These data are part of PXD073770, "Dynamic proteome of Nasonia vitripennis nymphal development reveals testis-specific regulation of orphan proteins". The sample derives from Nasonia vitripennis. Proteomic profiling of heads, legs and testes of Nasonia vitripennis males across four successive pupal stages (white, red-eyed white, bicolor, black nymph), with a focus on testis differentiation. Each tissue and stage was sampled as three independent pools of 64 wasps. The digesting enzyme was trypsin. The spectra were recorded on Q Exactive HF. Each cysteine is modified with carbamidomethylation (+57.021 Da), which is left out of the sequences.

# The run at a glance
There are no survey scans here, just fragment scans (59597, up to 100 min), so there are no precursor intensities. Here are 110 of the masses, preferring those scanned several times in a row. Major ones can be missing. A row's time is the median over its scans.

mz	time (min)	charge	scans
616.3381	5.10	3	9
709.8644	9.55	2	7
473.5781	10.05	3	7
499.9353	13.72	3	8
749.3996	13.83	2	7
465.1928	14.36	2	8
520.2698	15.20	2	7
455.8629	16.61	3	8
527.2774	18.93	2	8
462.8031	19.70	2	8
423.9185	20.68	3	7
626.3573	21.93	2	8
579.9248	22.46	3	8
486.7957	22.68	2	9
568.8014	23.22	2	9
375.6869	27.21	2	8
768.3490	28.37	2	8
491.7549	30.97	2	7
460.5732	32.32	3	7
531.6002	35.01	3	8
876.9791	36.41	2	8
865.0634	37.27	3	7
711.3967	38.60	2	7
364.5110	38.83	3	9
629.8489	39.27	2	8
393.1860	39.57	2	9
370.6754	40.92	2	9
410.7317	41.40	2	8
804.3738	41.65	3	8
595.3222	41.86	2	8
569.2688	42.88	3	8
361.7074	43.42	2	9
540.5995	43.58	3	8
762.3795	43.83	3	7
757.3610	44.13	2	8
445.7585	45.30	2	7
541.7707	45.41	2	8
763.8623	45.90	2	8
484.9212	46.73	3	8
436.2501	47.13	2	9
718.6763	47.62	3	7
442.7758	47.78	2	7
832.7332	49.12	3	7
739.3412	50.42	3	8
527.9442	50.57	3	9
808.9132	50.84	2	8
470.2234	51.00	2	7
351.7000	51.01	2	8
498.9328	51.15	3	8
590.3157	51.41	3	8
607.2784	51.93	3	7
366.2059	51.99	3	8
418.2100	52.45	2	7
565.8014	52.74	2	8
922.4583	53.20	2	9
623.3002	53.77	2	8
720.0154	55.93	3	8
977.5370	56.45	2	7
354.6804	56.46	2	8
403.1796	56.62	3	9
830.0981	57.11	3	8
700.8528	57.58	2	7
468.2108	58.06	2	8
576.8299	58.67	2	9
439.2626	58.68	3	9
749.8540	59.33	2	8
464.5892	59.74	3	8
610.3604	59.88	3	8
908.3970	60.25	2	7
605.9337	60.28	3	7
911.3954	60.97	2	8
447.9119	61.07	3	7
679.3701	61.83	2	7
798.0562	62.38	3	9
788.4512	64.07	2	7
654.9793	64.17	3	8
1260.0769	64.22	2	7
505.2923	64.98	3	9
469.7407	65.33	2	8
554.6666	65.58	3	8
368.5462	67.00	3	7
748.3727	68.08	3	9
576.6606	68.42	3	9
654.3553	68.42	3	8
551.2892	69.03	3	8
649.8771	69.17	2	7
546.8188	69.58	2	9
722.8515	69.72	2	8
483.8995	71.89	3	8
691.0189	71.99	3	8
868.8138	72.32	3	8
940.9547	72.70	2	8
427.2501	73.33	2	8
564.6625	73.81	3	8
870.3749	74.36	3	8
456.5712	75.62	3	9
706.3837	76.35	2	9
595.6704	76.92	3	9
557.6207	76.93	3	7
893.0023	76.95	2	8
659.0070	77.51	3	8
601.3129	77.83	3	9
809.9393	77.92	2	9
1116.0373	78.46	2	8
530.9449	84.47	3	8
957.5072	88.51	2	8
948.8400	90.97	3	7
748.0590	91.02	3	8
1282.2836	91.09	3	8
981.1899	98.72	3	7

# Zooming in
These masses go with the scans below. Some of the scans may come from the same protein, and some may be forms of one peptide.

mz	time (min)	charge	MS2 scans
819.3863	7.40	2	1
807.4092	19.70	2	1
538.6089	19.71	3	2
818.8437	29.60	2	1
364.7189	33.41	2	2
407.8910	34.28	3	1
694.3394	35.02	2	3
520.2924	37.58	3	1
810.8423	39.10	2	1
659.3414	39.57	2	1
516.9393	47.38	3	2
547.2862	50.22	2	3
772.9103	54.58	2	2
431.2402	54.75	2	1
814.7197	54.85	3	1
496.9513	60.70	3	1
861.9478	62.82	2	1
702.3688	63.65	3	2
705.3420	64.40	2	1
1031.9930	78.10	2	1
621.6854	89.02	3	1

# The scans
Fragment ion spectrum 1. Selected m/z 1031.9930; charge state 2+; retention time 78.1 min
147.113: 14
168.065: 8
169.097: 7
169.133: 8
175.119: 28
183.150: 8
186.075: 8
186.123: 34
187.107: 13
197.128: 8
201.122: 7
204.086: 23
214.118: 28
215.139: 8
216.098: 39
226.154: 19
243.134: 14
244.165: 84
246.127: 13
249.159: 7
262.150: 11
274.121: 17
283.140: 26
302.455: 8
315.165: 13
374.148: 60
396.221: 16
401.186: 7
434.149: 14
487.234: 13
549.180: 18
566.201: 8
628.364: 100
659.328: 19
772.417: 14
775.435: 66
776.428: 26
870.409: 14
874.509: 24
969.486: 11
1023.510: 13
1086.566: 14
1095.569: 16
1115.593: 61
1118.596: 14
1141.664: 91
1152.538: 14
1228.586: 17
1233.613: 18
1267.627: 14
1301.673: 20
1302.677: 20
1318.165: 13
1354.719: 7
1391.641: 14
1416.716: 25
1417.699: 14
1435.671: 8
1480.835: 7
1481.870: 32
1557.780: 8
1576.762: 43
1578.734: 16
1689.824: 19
Identified fragments:
y1	147.11
internal VP-CO	169.13
a2	186.12
internal VP	197.13
internal TV	201.12
b2	214.12
y2-H2O	226.15
y2	244.17
internal CL-CO	246.13
internal CL	274.12
b3	374.15
internal CLC	434.15
b4	487.23
internal CLCD	549.18
y6	628.36
y7	775.44
y8	874.51
y11	1141.66
y12	1301.67
y12 13C	1302.68
y13	1416.72
y14	1576.76
y15	1689.82
Best hit: NVCLCDCPGLVFPSTVPK
Certainty: 0.99

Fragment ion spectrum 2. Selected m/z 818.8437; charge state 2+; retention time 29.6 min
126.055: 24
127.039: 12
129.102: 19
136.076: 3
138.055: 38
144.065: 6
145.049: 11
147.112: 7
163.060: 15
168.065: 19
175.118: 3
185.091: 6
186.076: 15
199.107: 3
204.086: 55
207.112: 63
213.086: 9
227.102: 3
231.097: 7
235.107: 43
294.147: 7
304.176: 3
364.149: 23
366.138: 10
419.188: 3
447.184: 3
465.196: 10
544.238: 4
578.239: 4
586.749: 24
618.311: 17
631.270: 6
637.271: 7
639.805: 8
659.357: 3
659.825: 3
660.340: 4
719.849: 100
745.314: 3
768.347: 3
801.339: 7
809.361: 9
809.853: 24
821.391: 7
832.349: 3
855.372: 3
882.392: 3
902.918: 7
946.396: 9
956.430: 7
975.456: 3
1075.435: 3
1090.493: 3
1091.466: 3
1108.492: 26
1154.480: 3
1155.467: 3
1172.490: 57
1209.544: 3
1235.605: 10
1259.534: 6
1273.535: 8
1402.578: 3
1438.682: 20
Identified fragments:
y1-H2O	129.10
immonium Y	136.08
y1	147.11
a2	207.11
b2	235.11
y2	294.15
b3	364.15
b4-H2O	447.18
b4	465.20
y4	544.24
y10-NH3 2+	578.24
y10 2+	586.75
y5	631.27
y11 2+	637.27
y6	745.31
y7-CH4SO	768.35
y7	832.35
y8-CH4SO	882.39
y8	946.40
y9	1075.44
y10-CH4SO	1108.49
y10-H2O	1154.48
y10-NH3	1155.47
y10	1172.49
y11	1273.54
y12	1402.58
Best hit: SFETPENSNSSYM[+15.9949]K
Certainty: 0.99

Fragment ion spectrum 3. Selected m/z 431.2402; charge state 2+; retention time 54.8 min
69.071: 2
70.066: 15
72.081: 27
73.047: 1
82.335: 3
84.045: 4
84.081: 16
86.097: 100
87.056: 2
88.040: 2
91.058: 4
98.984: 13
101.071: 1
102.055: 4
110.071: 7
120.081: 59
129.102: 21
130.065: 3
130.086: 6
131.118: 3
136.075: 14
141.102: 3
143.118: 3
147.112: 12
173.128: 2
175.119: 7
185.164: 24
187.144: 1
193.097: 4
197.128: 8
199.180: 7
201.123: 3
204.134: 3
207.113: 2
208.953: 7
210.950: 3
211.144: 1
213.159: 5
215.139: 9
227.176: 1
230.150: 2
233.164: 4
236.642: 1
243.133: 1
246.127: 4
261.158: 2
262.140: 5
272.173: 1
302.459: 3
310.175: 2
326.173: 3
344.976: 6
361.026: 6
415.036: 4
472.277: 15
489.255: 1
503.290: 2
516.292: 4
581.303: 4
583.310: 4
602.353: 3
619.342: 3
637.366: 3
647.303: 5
Identified fragments:
immonium P	70.07
immonium E-H2O	84.05
immonium K-NH3	84.08
immonium L/I	86.10
immonium D	88.04
a1	102.06
immonium F	120.08
y1-H2O	129.10
y1-NH3	130.09
y1	147.11
internal PL	211.14
a2	215.14
internal IF-CO	233.16
y4 2+	236.64
b2	243.13
internal IF	261.16
y2	262.14
y5 2+	310.18
internal PLD	326.17
y4	472.28
y5	619.34
Best hit: EIFPLDK
Certainty: 0.25

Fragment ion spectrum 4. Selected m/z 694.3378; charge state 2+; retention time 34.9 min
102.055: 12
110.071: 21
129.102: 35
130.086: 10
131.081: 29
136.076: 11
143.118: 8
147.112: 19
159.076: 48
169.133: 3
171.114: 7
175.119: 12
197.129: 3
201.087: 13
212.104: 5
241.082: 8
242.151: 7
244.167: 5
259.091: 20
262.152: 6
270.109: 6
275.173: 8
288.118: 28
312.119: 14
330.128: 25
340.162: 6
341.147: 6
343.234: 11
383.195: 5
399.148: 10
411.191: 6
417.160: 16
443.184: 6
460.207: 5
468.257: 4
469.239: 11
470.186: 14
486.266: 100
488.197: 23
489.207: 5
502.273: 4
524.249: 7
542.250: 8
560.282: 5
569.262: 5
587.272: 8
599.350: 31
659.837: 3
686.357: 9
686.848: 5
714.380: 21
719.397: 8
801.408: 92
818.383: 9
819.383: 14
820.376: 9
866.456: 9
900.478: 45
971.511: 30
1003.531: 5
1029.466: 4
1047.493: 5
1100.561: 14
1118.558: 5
Identified fragments:
immonium E	102.06
y1-H2O	129.10
y1-NH3	130.09
a2	131.08
internal AV-CO	143.12
y1	147.11
b2	159.08
internal AV	171.11
internal AE	201.09
internal PN	212.10
internal EE-H2O	241.08
internal EE	259.09
b3-H2O	270.11
y3	275.17
b3	288.12
internal AEE-H2O	312.12
internal AEE	330.13
internal PNGA	340.16
b4-H2O	399.15
b4	417.16
y5-NH3	469.24
b5-H2O	470.19
y5	486.27
b5	488.20
b6	587.27
y6	599.35
y7	714.38
y8	801.41
y9	900.48
y10	971.51
y11	1100.56
Best hit: SAEEAVSDIPNGAK
Certainty: 0.99

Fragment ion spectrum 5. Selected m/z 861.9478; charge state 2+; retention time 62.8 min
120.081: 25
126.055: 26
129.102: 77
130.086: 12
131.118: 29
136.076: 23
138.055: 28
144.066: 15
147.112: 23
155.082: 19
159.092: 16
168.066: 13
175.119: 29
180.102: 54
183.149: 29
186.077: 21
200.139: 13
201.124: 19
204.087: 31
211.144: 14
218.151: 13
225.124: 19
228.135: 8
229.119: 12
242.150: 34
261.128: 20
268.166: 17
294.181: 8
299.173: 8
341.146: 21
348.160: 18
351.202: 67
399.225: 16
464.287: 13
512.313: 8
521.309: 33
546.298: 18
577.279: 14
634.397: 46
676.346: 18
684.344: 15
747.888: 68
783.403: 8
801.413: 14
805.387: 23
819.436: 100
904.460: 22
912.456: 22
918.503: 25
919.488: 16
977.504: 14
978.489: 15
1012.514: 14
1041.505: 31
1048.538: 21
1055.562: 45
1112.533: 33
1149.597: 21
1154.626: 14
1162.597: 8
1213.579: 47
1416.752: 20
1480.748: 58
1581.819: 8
Identified fragments:
immonium Y	136.08
y1	175.12
a2	201.12
b2	229.12
internal PGI	268.17
internal PDQ	341.15
internal PDQVHV	676.35
y13 2+	747.89
b7	805.39
y7	819.44
b8	904.46
y8	918.50
b10-NH3	1041.51
y9	1055.56
y10	1154.63
Best hit: IDPDQVHVPGIYVDR
Certainty: 0.90
Other possibilities: LQGPITAEEVNYM[+15.9949]LK selected as M+1 (0.05)
Another sequence also explains some of the peaks.

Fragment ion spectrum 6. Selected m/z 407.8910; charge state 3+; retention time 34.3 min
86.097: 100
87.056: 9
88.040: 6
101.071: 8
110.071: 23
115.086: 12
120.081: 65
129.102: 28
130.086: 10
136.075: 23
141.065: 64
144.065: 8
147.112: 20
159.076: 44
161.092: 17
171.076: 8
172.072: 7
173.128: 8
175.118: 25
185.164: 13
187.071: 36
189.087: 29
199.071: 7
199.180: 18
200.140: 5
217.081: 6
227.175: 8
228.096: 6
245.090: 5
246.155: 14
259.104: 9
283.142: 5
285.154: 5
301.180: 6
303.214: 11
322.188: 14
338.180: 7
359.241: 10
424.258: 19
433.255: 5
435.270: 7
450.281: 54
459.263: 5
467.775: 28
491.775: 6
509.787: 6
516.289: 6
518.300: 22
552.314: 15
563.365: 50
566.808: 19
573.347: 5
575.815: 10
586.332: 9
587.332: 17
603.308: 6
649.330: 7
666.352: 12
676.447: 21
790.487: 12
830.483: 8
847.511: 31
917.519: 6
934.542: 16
Identified fragments:
immonium L/I	86.10
immonium N	87.06
immonium D	88.04
immonium F	120.08
y1-H2O	129.10
y1-NH3	130.09
y1	147.11
a2	159.08
internal TS-CO	161.09
internal TS-H2O	171.08
internal GN	172.07
b2	187.07
internal TS	189.09
internal DT-H2O	199.07
internal LI-CO	199.18
internal DT	217.08
internal LI	227.18
internal SGN	259.10
internal GNL	285.15
y2	303.21
y7 2+	424.26
y3-NH3	433.26
y3	450.28
y8-NH3 2+	459.26
y8 2+	467.78
y9-NH3 2+	509.79
y9 2+	518.30
y4	563.37
y10-H2O 2+	566.81
y10 2+	575.82
y5	676.45
y6	790.49
y7-NH3	830.48
y7	847.51
y8-NH3	917.52
y8	934.54
Best hit: ADTSGNLIFRK
Certainty: 0.99

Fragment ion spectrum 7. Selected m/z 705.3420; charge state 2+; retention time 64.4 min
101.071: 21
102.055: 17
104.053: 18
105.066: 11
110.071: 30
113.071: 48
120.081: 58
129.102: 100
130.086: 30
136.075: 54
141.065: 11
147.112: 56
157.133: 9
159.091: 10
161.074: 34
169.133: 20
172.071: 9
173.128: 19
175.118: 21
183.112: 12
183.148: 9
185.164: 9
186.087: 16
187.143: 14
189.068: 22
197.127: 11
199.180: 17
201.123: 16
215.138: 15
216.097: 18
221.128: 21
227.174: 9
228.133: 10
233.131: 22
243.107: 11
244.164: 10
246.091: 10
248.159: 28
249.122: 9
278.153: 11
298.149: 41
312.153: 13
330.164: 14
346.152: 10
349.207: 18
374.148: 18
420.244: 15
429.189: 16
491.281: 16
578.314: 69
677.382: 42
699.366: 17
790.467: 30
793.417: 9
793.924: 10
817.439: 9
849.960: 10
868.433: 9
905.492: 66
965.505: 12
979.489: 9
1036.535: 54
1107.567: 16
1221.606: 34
Identified fragments:
immonium M	104.05
y1-H2O	129.10
y1-NH3	130.09
y1	147.11
a2	161.07
internal GGA	186.09
b2	189.07
b3	246.09
y2	248.16
a5	346.15
y3	349.21
b5	374.15
y4	420.24
y5	491.28
y6	578.31
y7	677.38
y8	790.47
y9	905.49
y10	1036.54
y11	1107.57
y13	1221.61
Best hit: GMGGAMDLVSAATTK
Certainty: 0.99

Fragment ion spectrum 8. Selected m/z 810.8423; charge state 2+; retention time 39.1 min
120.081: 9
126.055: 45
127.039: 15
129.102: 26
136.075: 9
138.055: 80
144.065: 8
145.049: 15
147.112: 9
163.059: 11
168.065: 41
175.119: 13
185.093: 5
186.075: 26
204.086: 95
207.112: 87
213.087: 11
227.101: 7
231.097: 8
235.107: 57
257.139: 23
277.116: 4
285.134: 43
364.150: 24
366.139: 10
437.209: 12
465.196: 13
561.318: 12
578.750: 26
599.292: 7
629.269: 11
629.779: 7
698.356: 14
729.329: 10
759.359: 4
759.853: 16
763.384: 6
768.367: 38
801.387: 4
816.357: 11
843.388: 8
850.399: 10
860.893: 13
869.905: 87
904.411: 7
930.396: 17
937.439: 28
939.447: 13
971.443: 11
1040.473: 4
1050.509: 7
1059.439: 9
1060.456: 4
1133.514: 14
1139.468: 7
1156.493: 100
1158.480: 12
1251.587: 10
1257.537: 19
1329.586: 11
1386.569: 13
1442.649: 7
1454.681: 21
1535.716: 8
Relative to scan 2, the neutral mass is about 16.00 Da lighter. Shared peaks include scan 2's b2, b3, b4 and y1. Shifted by that mass, divided by the ion's charge: that scan's y7 to 816.36, y8 to 930.40, y9 to 1059.44, y10 to 1156.49, y10 2+ to 578.75.
Identified fragments:
immonium F	120.08
y1-H2O	129.10
immonium Y	136.08
y1	147.11
a2	207.11
b2	235.11
b3	364.15
b4	465.20
y10 2+	578.75
y11 2+	629.27
y6	729.33
y7	816.36
y8	930.40
y9	1059.44
y10-NH3	1139.47
y10	1156.49
y11	1257.54
y12	1386.57
Best hit: SFETPENSNSSYMK
Certainty: 0.99

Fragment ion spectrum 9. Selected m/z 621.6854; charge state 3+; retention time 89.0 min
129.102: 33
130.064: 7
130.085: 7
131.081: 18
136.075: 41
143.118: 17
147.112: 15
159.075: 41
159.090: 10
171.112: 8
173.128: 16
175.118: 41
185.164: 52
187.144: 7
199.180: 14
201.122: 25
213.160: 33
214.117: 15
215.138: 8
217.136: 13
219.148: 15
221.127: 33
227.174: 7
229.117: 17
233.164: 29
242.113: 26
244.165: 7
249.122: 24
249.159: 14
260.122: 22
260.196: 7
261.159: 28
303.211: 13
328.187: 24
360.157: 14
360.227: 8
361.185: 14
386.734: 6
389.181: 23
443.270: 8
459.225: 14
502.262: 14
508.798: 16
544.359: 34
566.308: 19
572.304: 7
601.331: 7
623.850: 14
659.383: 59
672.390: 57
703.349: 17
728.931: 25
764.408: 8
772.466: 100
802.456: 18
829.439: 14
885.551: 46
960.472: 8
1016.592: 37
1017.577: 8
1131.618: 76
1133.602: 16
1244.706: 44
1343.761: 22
Identified fragments:
a2	131.08
b2	159.08
y1	175.12
internal IV-CO	185.16
internal IL-CO	199.18
internal ID-CO	201.12
internal IV	213.16
internal TF-CO	221.13
internal IL	227.17
internal ID	229.12
internal FI-CO	233.16
b3-H2O	242.11
internal TF	249.12
b3	260.12
internal FI	261.16
y2	303.21
internal VID	328.19
internal IDM	360.16
internal FIV	360.23
y6 2+	386.73
b4-H2O	389.18
internal VIDM	459.23
b5-H2O	502.26
y8 2+	508.80
y4	544.36
y9 2+	566.31
b6-H2O	601.33
y5	659.38
y11 2+	672.39
y12 2+	728.93
y6	772.47
y13 2+	802.46
b8-H2O	829.44
y7	885.55
b9-H2O	960.47
y8	1016.59
y9	1131.62
y10	1244.71
y11	1343.76
Best hit: TGTFIVIDMILDQIKR
Certainty: 0.99

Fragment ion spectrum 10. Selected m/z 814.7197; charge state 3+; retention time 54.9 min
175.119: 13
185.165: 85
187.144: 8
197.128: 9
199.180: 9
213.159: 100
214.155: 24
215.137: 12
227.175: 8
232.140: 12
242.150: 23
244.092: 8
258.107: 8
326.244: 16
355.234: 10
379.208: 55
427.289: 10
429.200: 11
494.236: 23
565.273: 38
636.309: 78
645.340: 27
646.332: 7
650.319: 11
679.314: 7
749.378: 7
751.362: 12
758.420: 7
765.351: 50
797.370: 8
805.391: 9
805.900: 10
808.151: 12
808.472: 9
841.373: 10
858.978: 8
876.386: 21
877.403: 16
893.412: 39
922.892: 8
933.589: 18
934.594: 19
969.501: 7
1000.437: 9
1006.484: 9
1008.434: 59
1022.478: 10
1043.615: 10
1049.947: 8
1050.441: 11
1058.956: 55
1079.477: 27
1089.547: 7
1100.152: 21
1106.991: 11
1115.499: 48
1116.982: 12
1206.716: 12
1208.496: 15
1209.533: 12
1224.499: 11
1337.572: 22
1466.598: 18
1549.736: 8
Identified fragments:
y1	175.12
a2	185.17
internal LT-CO	187.14
internal LT-H2O	197.13
internal LL-CO	199.18
b2	213.16
internal LT	215.14
internal LL	227.18
y2	232.14
internal DQ	244.09
internal QE	258.11
b3	326.24
y3	379.21
b4	427.29
y4	494.24
y5	565.27
y6	636.31
y7	765.35
y15 2+	841.37
y8-NH3	876.39
y8	893.41
y16 2+	922.89
y9	1008.43
y19-H2O 2+	1049.95
y19-NH3 2+	1050.44
y19 2+	1058.96
y10	1079.48
y20-NH3 2+	1106.99
y20 2+	1115.50
y13	1466.60
b14	1549.74
Best hit: VLLTGNYSKEEEADQEAADFGR
Certainty: 0.99

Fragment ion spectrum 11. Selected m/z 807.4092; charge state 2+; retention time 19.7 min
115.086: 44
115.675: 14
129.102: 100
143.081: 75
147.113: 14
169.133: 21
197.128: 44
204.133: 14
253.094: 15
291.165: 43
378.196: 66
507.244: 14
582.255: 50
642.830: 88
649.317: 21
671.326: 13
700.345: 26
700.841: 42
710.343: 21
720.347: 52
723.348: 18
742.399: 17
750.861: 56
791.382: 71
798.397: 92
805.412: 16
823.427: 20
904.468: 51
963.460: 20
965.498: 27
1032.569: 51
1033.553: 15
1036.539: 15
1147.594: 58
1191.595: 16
Identified fragments:
internal AA-CO	115.09
y1-H2O	129.10
internal AA	143.08
y1	147.11
b2-H2O	197.13
y2	204.13
internal DH	253.09
y3	291.17
y4	378.20
y5	507.24
b5	582.26
y13 2+	642.83
y7	649.32
y14 2+	700.35
y14 2+ 13C	700.84
b6	710.34
y8	720.35
y15 2+	750.86
y9	791.38
prec-H2O 2+	798.40
b7-H2O	805.41
b7	823.43
y10	904.47
b9	965.50
y11	1032.57
b10	1036.54
y12	1147.59
Best hit: ITDHDKLAAAAESSGK
Certainty: 0.99

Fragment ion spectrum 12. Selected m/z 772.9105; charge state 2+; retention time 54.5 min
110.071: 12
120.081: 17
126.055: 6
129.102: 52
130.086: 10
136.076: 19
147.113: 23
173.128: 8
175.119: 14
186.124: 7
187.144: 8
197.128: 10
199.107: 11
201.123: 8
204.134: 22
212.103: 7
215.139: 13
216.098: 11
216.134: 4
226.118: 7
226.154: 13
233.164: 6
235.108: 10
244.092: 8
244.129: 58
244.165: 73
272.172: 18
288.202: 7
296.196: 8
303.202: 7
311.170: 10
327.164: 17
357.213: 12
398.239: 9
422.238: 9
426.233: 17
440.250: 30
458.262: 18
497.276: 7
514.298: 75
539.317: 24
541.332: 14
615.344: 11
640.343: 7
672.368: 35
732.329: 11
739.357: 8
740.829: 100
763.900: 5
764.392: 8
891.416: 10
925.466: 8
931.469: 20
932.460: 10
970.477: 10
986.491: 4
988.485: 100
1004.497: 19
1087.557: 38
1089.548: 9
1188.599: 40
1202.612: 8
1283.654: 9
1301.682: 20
Identified fragments:
y1-H2O	129.10
y1-NH3	130.09
y1	147.11
internal TV-CO	173.13
y2-H2O	186.12
internal LT-CO	187.14
internal LT-H2O	197.13
internal TP	199.11
internal TV	201.12
y2	204.13
internal PN	212.10
internal LT	215.14
a3	216.13
b3-H2O	226.12
b3	244.13
y3	303.20
internal PNV	311.17
b4	357.21
b5-H2O	440.25
b5	458.26
y5-NH3	497.28
y5	514.30
b6-H2O	539.32
y6	615.34
y7	672.37
prec-H2O 2+	763.90
prec-NH3 2+	764.39
y9	931.47
y10-H2O	970.48
y10	988.49
y11	1087.56
y12	1188.60
y13	1301.68
Best hit: SGVLTVGCVGTPNVGK
Certainty: 0.99

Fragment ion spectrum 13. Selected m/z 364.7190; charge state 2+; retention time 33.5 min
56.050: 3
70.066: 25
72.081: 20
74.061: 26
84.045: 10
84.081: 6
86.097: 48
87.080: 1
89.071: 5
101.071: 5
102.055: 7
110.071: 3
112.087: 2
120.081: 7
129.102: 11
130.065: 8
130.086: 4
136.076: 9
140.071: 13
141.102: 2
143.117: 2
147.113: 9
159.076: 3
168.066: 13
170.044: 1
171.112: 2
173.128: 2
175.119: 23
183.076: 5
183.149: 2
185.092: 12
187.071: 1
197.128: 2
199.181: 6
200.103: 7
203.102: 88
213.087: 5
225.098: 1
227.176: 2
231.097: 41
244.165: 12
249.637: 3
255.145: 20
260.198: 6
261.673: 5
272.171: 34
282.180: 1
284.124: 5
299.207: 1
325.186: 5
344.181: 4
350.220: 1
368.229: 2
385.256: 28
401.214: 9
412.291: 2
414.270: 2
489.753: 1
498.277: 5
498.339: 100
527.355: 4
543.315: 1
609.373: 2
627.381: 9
Identified fragments: none
Best hit: no confident match

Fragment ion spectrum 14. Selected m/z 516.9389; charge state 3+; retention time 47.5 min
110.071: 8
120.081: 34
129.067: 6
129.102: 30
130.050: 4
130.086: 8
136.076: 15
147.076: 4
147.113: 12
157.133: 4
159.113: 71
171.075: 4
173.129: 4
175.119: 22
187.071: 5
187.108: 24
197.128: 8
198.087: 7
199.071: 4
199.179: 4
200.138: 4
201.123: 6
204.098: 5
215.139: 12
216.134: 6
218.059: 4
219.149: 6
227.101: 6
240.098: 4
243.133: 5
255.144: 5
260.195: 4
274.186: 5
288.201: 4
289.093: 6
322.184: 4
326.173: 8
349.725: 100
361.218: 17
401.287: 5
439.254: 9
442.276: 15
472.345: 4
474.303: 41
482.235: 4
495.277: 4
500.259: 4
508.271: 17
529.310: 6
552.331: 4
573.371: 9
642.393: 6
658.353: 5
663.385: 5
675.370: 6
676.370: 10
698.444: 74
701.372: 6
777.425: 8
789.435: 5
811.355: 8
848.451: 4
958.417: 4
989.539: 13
Identified fragments:
immonium F	120.08
y1	175.12
b2-H2O	199.07
y2	274.19
y3	361.22
y4	474.30
y9 2+	495.28
y5	573.37
y12-NH3 2+	658.35
y13-H2O 2+	701.37
b8-H2O	811.36
b9-H2O	958.42
y9	989.54
Best hit: ESQSKPGDFVLSVR
Certainty: 0.90

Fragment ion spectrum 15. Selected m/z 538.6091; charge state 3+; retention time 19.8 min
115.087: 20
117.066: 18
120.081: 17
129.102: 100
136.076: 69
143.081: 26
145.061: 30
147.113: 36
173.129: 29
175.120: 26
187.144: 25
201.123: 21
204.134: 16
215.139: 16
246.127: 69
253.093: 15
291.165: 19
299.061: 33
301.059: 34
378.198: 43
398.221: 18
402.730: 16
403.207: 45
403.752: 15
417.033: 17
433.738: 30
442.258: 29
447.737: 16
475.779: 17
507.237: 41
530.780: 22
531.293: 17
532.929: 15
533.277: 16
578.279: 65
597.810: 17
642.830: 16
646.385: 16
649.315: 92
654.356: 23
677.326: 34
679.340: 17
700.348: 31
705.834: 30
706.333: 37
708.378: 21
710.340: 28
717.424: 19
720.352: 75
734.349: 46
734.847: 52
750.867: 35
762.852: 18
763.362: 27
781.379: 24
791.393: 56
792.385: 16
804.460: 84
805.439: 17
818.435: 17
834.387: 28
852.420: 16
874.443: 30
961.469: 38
Same neutral mass as scan 11, at another charge and at about the same time. Shared peaks include scan 11's y4, y5, y7, y8, y9, y13 2+, y14 2+ and y15 2+.
Identified fragments:
y1-H2O	129.10
y1	147.11
a2	187.14
y2	204.13
b2	215.14
y3	291.17
y4	378.20
b8 2+	447.74
y5	507.24
prec-NH3 3+	532.93
y6	578.28
y13 2+	642.83
y7	649.32
y14 2+	700.35
b6	710.34
y8	720.35
b15 2+	734.35
b15 2+ 13C	734.85
y15 2+	750.87
y9	791.39
Best hit: ITDHDKLAAAAESSGK
Certainty: 0.99

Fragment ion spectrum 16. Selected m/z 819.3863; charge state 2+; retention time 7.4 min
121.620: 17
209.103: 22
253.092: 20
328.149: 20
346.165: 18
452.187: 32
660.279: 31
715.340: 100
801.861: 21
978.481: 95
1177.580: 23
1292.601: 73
Identified fragments:
b2	209.10
internal HD	253.09
b3-H2O	328.15
b3	346.17
internal HDQA	452.19
b6	660.28
y14 2+	715.34
y10	978.48
y12	1177.58
y13	1292.60
Best hit: AHHDQAPSTATSTGTR
Certainty: 0.90

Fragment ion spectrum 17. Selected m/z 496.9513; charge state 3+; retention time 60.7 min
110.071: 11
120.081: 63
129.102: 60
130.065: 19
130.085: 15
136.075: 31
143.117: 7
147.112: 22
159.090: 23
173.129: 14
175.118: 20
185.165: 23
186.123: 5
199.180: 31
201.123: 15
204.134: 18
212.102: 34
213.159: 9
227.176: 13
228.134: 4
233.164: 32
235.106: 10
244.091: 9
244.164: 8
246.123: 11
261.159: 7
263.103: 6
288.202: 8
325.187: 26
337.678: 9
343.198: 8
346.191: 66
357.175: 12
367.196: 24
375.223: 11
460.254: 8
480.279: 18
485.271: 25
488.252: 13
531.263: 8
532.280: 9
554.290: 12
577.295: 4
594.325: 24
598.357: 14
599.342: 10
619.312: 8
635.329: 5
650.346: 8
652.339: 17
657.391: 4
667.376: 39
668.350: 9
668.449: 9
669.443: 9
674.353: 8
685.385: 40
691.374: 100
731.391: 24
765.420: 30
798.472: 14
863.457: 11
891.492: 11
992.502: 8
Identified fragments:
y1-H2O	129.10
y1-NH3	130.09
immonium Y	136.08
y1	147.11
internal IS-CO	173.13
y2-H2O	186.12
internal IS	201.12
y2	204.13
internal PN	212.10
internal LN	228.13
internal NE	244.09
internal LPN	325.19
y6-NH3 2+	337.68
b6 2+	343.20
y6 2+	346.19
internal LNE	357.18
y3	367.20
y4	480.28
b4	485.27
internal PNLY	488.25
y5-NH3	577.30
y5	594.33
b5	598.36
a6	657.39
b6-H2O	667.38
b6-NH3	668.35
y6-NH3	674.35
b6	685.39
y6	691.37
b7	798.47
y8	891.49
Best hit: KLNEISLPNLYGK
Certainty: 0.99

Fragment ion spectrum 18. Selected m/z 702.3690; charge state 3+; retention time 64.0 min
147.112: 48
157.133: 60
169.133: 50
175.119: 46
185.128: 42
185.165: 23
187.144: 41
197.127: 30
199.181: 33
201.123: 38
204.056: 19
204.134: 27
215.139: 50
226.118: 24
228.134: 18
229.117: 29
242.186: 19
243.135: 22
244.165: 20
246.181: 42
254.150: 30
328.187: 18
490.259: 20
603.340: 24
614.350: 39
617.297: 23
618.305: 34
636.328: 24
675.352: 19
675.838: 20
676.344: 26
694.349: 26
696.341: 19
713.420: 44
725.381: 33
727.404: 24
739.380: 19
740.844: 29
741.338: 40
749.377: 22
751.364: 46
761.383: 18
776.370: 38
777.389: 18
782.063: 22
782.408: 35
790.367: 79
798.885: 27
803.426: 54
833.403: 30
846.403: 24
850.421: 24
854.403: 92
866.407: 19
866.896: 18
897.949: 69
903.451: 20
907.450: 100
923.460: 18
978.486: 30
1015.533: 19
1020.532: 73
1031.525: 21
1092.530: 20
Identified fragments:
y1	147.11
y2	204.13
internal AGV	228.13
internal DLV	328.19
b6	614.35
y6	636.33
b7	713.42
y7	751.36
y8-NH3	833.40
y8	850.42
y9	907.45
y10	978.49
y20-H2O 2+	1015.53
y11	1092.53
Best hit: GTKDLVVVSNNAGVDDFGLGK
Certainty: 0.99

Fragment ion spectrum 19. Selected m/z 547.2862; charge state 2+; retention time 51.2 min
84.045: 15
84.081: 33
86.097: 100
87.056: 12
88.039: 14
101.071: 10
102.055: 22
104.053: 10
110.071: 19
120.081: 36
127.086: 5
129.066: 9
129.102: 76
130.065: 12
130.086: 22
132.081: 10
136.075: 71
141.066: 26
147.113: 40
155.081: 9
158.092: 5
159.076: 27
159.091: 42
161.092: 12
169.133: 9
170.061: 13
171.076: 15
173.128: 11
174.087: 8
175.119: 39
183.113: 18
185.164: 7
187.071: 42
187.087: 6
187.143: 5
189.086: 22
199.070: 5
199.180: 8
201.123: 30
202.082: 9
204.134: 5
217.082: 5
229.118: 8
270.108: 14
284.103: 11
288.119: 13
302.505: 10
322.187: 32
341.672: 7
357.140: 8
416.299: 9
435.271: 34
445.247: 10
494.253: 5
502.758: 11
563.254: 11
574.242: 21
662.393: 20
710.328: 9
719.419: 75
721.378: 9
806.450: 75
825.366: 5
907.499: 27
Against scan 6, this peptide measures about 128.09 Da lighter. Shared peaks include scan 6's b2. Shifted by that mass: that scan's y2 to 175.12 (y1 here), y3 to 322.19 (y2 here), y4 to 435.27 (y3 here), y6 to 662.39 (y5 here), y7 to 719.42 (y6 here).
Identified fragments:
immonium L/I	86.10
immonium N	87.06
immonium D	88.04
immonium F	120.08
y1-NH3	158.09
a2	159.08
internal TS-CO	161.09
internal TS-H2O	171.08
y1	175.12
b2	187.07
internal TS	189.09
internal DT-H2O	199.07
internal DT	217.08
b3-H2O	270.11
b3	288.12
y2	322.19
b4-H2O	357.14
y3	435.27
y8-H2O 2+	445.25
y9-H2O 2+	502.76
y5	662.39
y6	719.42
y7	806.45
y8	907.50
Best hit: ADTSGNLIFR
Certainty: 0.99

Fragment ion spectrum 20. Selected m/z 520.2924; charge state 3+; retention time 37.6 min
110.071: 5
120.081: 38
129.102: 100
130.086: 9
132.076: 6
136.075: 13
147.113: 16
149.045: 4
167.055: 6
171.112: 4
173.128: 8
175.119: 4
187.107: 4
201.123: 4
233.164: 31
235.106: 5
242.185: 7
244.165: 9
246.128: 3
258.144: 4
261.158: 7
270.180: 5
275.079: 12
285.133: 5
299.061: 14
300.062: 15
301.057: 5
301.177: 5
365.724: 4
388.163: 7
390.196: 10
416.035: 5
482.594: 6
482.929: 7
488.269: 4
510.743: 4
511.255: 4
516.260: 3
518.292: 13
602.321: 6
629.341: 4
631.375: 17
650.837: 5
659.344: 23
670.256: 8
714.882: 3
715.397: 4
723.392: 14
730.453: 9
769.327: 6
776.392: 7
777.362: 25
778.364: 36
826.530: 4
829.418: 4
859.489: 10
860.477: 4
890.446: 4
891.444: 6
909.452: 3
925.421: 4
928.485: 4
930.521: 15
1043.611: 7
Identified fragments:
y1-H2O	129.10
y1-NH3	130.09
y1	147.11
b2	242.19
y2-H2O	258.14
y6 2+	365.72
internal NCL	388.16
y3	390.20
y12 3+	482.59
y12 3+ 13C	482.93
b4	516.26
y4	518.29
y10 2+	602.32
b5	629.34
y5	631.38
y11-NH3 2+	650.84
y11 2+	659.34
y12-NH3 2+	714.88
y12 2+	723.39
y6	730.45
b7	829.42
y7	859.49
b8	928.49
y8	930.52
y9	1043.61
Best hit: IKNCLAEVLKNEK
Certainty: 0.99

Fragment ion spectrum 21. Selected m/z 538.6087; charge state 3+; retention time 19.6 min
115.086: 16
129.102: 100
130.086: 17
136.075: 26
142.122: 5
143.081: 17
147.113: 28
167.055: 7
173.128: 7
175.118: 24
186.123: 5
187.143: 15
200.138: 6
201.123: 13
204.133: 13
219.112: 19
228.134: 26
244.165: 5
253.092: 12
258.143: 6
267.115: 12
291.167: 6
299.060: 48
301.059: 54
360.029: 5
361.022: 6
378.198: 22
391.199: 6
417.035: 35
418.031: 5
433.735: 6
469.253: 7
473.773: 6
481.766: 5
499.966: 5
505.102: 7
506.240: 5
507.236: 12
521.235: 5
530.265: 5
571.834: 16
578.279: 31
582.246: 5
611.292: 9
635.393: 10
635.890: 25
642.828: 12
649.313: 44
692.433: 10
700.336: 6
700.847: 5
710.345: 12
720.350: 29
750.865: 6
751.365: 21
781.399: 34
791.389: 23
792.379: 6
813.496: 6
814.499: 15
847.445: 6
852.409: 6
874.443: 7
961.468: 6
Same neutral mass as scan 11, in a different charge state and at about the same time. Recurring here: that scan's y4, y5, y7, y8, y9, y13 2+, y14 2+ and y15 2+.
Identified fragments:
y1-H2O	129.10
y1-NH3	130.09
y1	147.11
y2-H2O	186.12
a2	187.14
y2	204.13
y3	291.17
y4	378.20
y5	507.24
y6	578.28
b5	582.25
y13 2+	642.83
y7	649.31
y14 2+	700.34
b6	710.35
y8	720.35
y15 2+	750.87
y9	791.39
Best hit: ITDHDKLAAAAESSGK
Certainty: 0.99

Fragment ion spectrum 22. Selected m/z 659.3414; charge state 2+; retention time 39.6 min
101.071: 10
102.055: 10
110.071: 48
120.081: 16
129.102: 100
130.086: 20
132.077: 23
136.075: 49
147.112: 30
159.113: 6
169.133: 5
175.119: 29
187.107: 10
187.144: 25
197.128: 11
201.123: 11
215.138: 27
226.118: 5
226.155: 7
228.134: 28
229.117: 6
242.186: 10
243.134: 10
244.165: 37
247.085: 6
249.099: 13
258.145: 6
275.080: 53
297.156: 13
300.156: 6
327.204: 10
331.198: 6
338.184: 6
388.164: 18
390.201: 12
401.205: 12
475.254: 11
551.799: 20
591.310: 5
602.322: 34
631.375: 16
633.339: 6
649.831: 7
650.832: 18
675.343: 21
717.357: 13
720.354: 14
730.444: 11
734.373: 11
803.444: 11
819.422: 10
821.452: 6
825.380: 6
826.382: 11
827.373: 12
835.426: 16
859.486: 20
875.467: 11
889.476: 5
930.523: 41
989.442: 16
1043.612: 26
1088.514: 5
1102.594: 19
Relative to scan 20, this peptide measures about 241.19 Da lighter. Shared peaks include scan 20's y1, y3, y5, y6, y7, y8, y9 and y10 2+. Shifted by that mass: that scan's b4 to 275.08 (b2 here), b5 to 388.16 (b3 here).
Identified fragments:
immonium E	102.06
y1-H2O	129.10
y1-NH3	130.09
y1	147.11
a2	247.09
y2-H2O	258.15
b2	275.08
internal AEV	300.16
b3	388.16
y3	390.20
y10 2+	602.32
y5	631.38
prec-NH3 2+	650.83
y6	730.44
y7	859.49
y8	930.52
y9	1043.61
Best hit: NCLAEVLKNEK
Certainty: 0.90

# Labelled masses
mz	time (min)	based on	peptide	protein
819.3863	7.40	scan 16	AHHDQAPSTATSTGTR	Protein HEXIM1 (A0A7M7G2T5)
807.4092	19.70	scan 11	ITDHDKLAAAAESSGK	Uncharacterized protein (A0A7M7H2G0)
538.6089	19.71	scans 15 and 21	ITDHDKLAAAAESSGK	Uncharacterized protein (A0A7M7H2G0)
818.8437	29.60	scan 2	SFETPENSNSSYM[+15.9949]K	Uncharacterized protein (A0A7M7H2G0)
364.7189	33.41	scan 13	not assigned	-
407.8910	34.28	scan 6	ADTSGNLIFRK	Succinyl-CoA:3-ketoacid-coenzyme A transferase (A0A7M7LMG6)
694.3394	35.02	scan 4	SAEEAVSDIPNGAK	Succinyl-CoA:3-ketoacid-coenzyme A transferase (A0A7M7LMG6)
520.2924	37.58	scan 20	IKNCLAEVLKNEK	Uncharacterized protein (A0A7M7H2G0)
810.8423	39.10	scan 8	SFETPENSNSSYMK	Uncharacterized protein (A0A7M7H2G0)
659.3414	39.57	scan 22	NCLAEVLKNEK	Uncharacterized protein (A0A7M7H2G0)
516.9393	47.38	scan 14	ESQSKPGDFVLSVR	Tyrosine-protein phosphatase non-receptor type (A0A7M7QFR3)
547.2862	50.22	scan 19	ADTSGNLIFR	Succinyl-CoA:3-ketoacid-coenzyme A transferase (A0A7M7LMG6)
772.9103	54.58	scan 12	SGVLTVGCVGTPNVGK	Guanine nucleotide-binding protein-like 1 (A0A7M7H954)
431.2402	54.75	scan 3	EIFPLDK (only a guess)	Uncharacterized protein (A0A7M7H2G0), if the peptide is right
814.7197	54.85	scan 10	VLLTGNYSKEEEADQEAADFGR	Guanine nucleotide-binding protein-like 1 (A0A7M7H954)
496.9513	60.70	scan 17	KLNEISLPNLYGK	Uncharacterized protein (A0A7M7H2G0)
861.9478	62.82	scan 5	IDPDQVHVPGIYVDR	Succinyl-CoA:3-ketoacid-coenzyme A transferase (A0A7M7LMG6)
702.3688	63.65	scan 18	GTKDLVVVSNNAGVDDFGLGK	Succinyl-CoA:3-ketoacid-coenzyme A transferase (A0A7M7LMG6)
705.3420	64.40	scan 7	GMGGAMDLVSAATTK	Succinyl-CoA:3-ketoacid-coenzyme A transferase (A0A7M7LMG6)
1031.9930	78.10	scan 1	NVCLCDCPGLVFPSTVPK	Guanine nucleotide-binding protein-like 1 (A0A7M7H954)
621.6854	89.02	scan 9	TGTFIVIDMILDQIKR	Tyrosine-protein phosphatase non-receptor type (A0A7M7QFR3)

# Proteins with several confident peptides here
- Scans 1, 10 and 12: 3 peptides of Guanine nucleotide-binding protein-like 1 (A0A7M7H954). These scans cover residues 29-50, 329-344 and 377-394 of its 578 residues.
- Scans 2, 8, 11, 15, 17, 20, 21 and 22: 5 peptides of Uncharacterized protein (100679446, A0A7M7H2G0). These scans cover residues 6-21, 257-269, 338-351 and 417-429 of its 477 residues. Scan 3 may belong here too.
- Scans 4, 5, 6, 7, 18 and 19: 6 peptides of Succinyl-CoA:3-ketoacid-coenzyme A transferase (A0A7M7LMG6). These scans cover residues 63-76, 99-119, 233-243, 272-286 and 438-452 of its 541 residues.
- Scans 9 and 14: 2 peptides of Tyrosine-protein phosphatase non-receptor type (A0A7M7QFR3). These scans cover residues 139-152 and 492-507 of its 609 residues.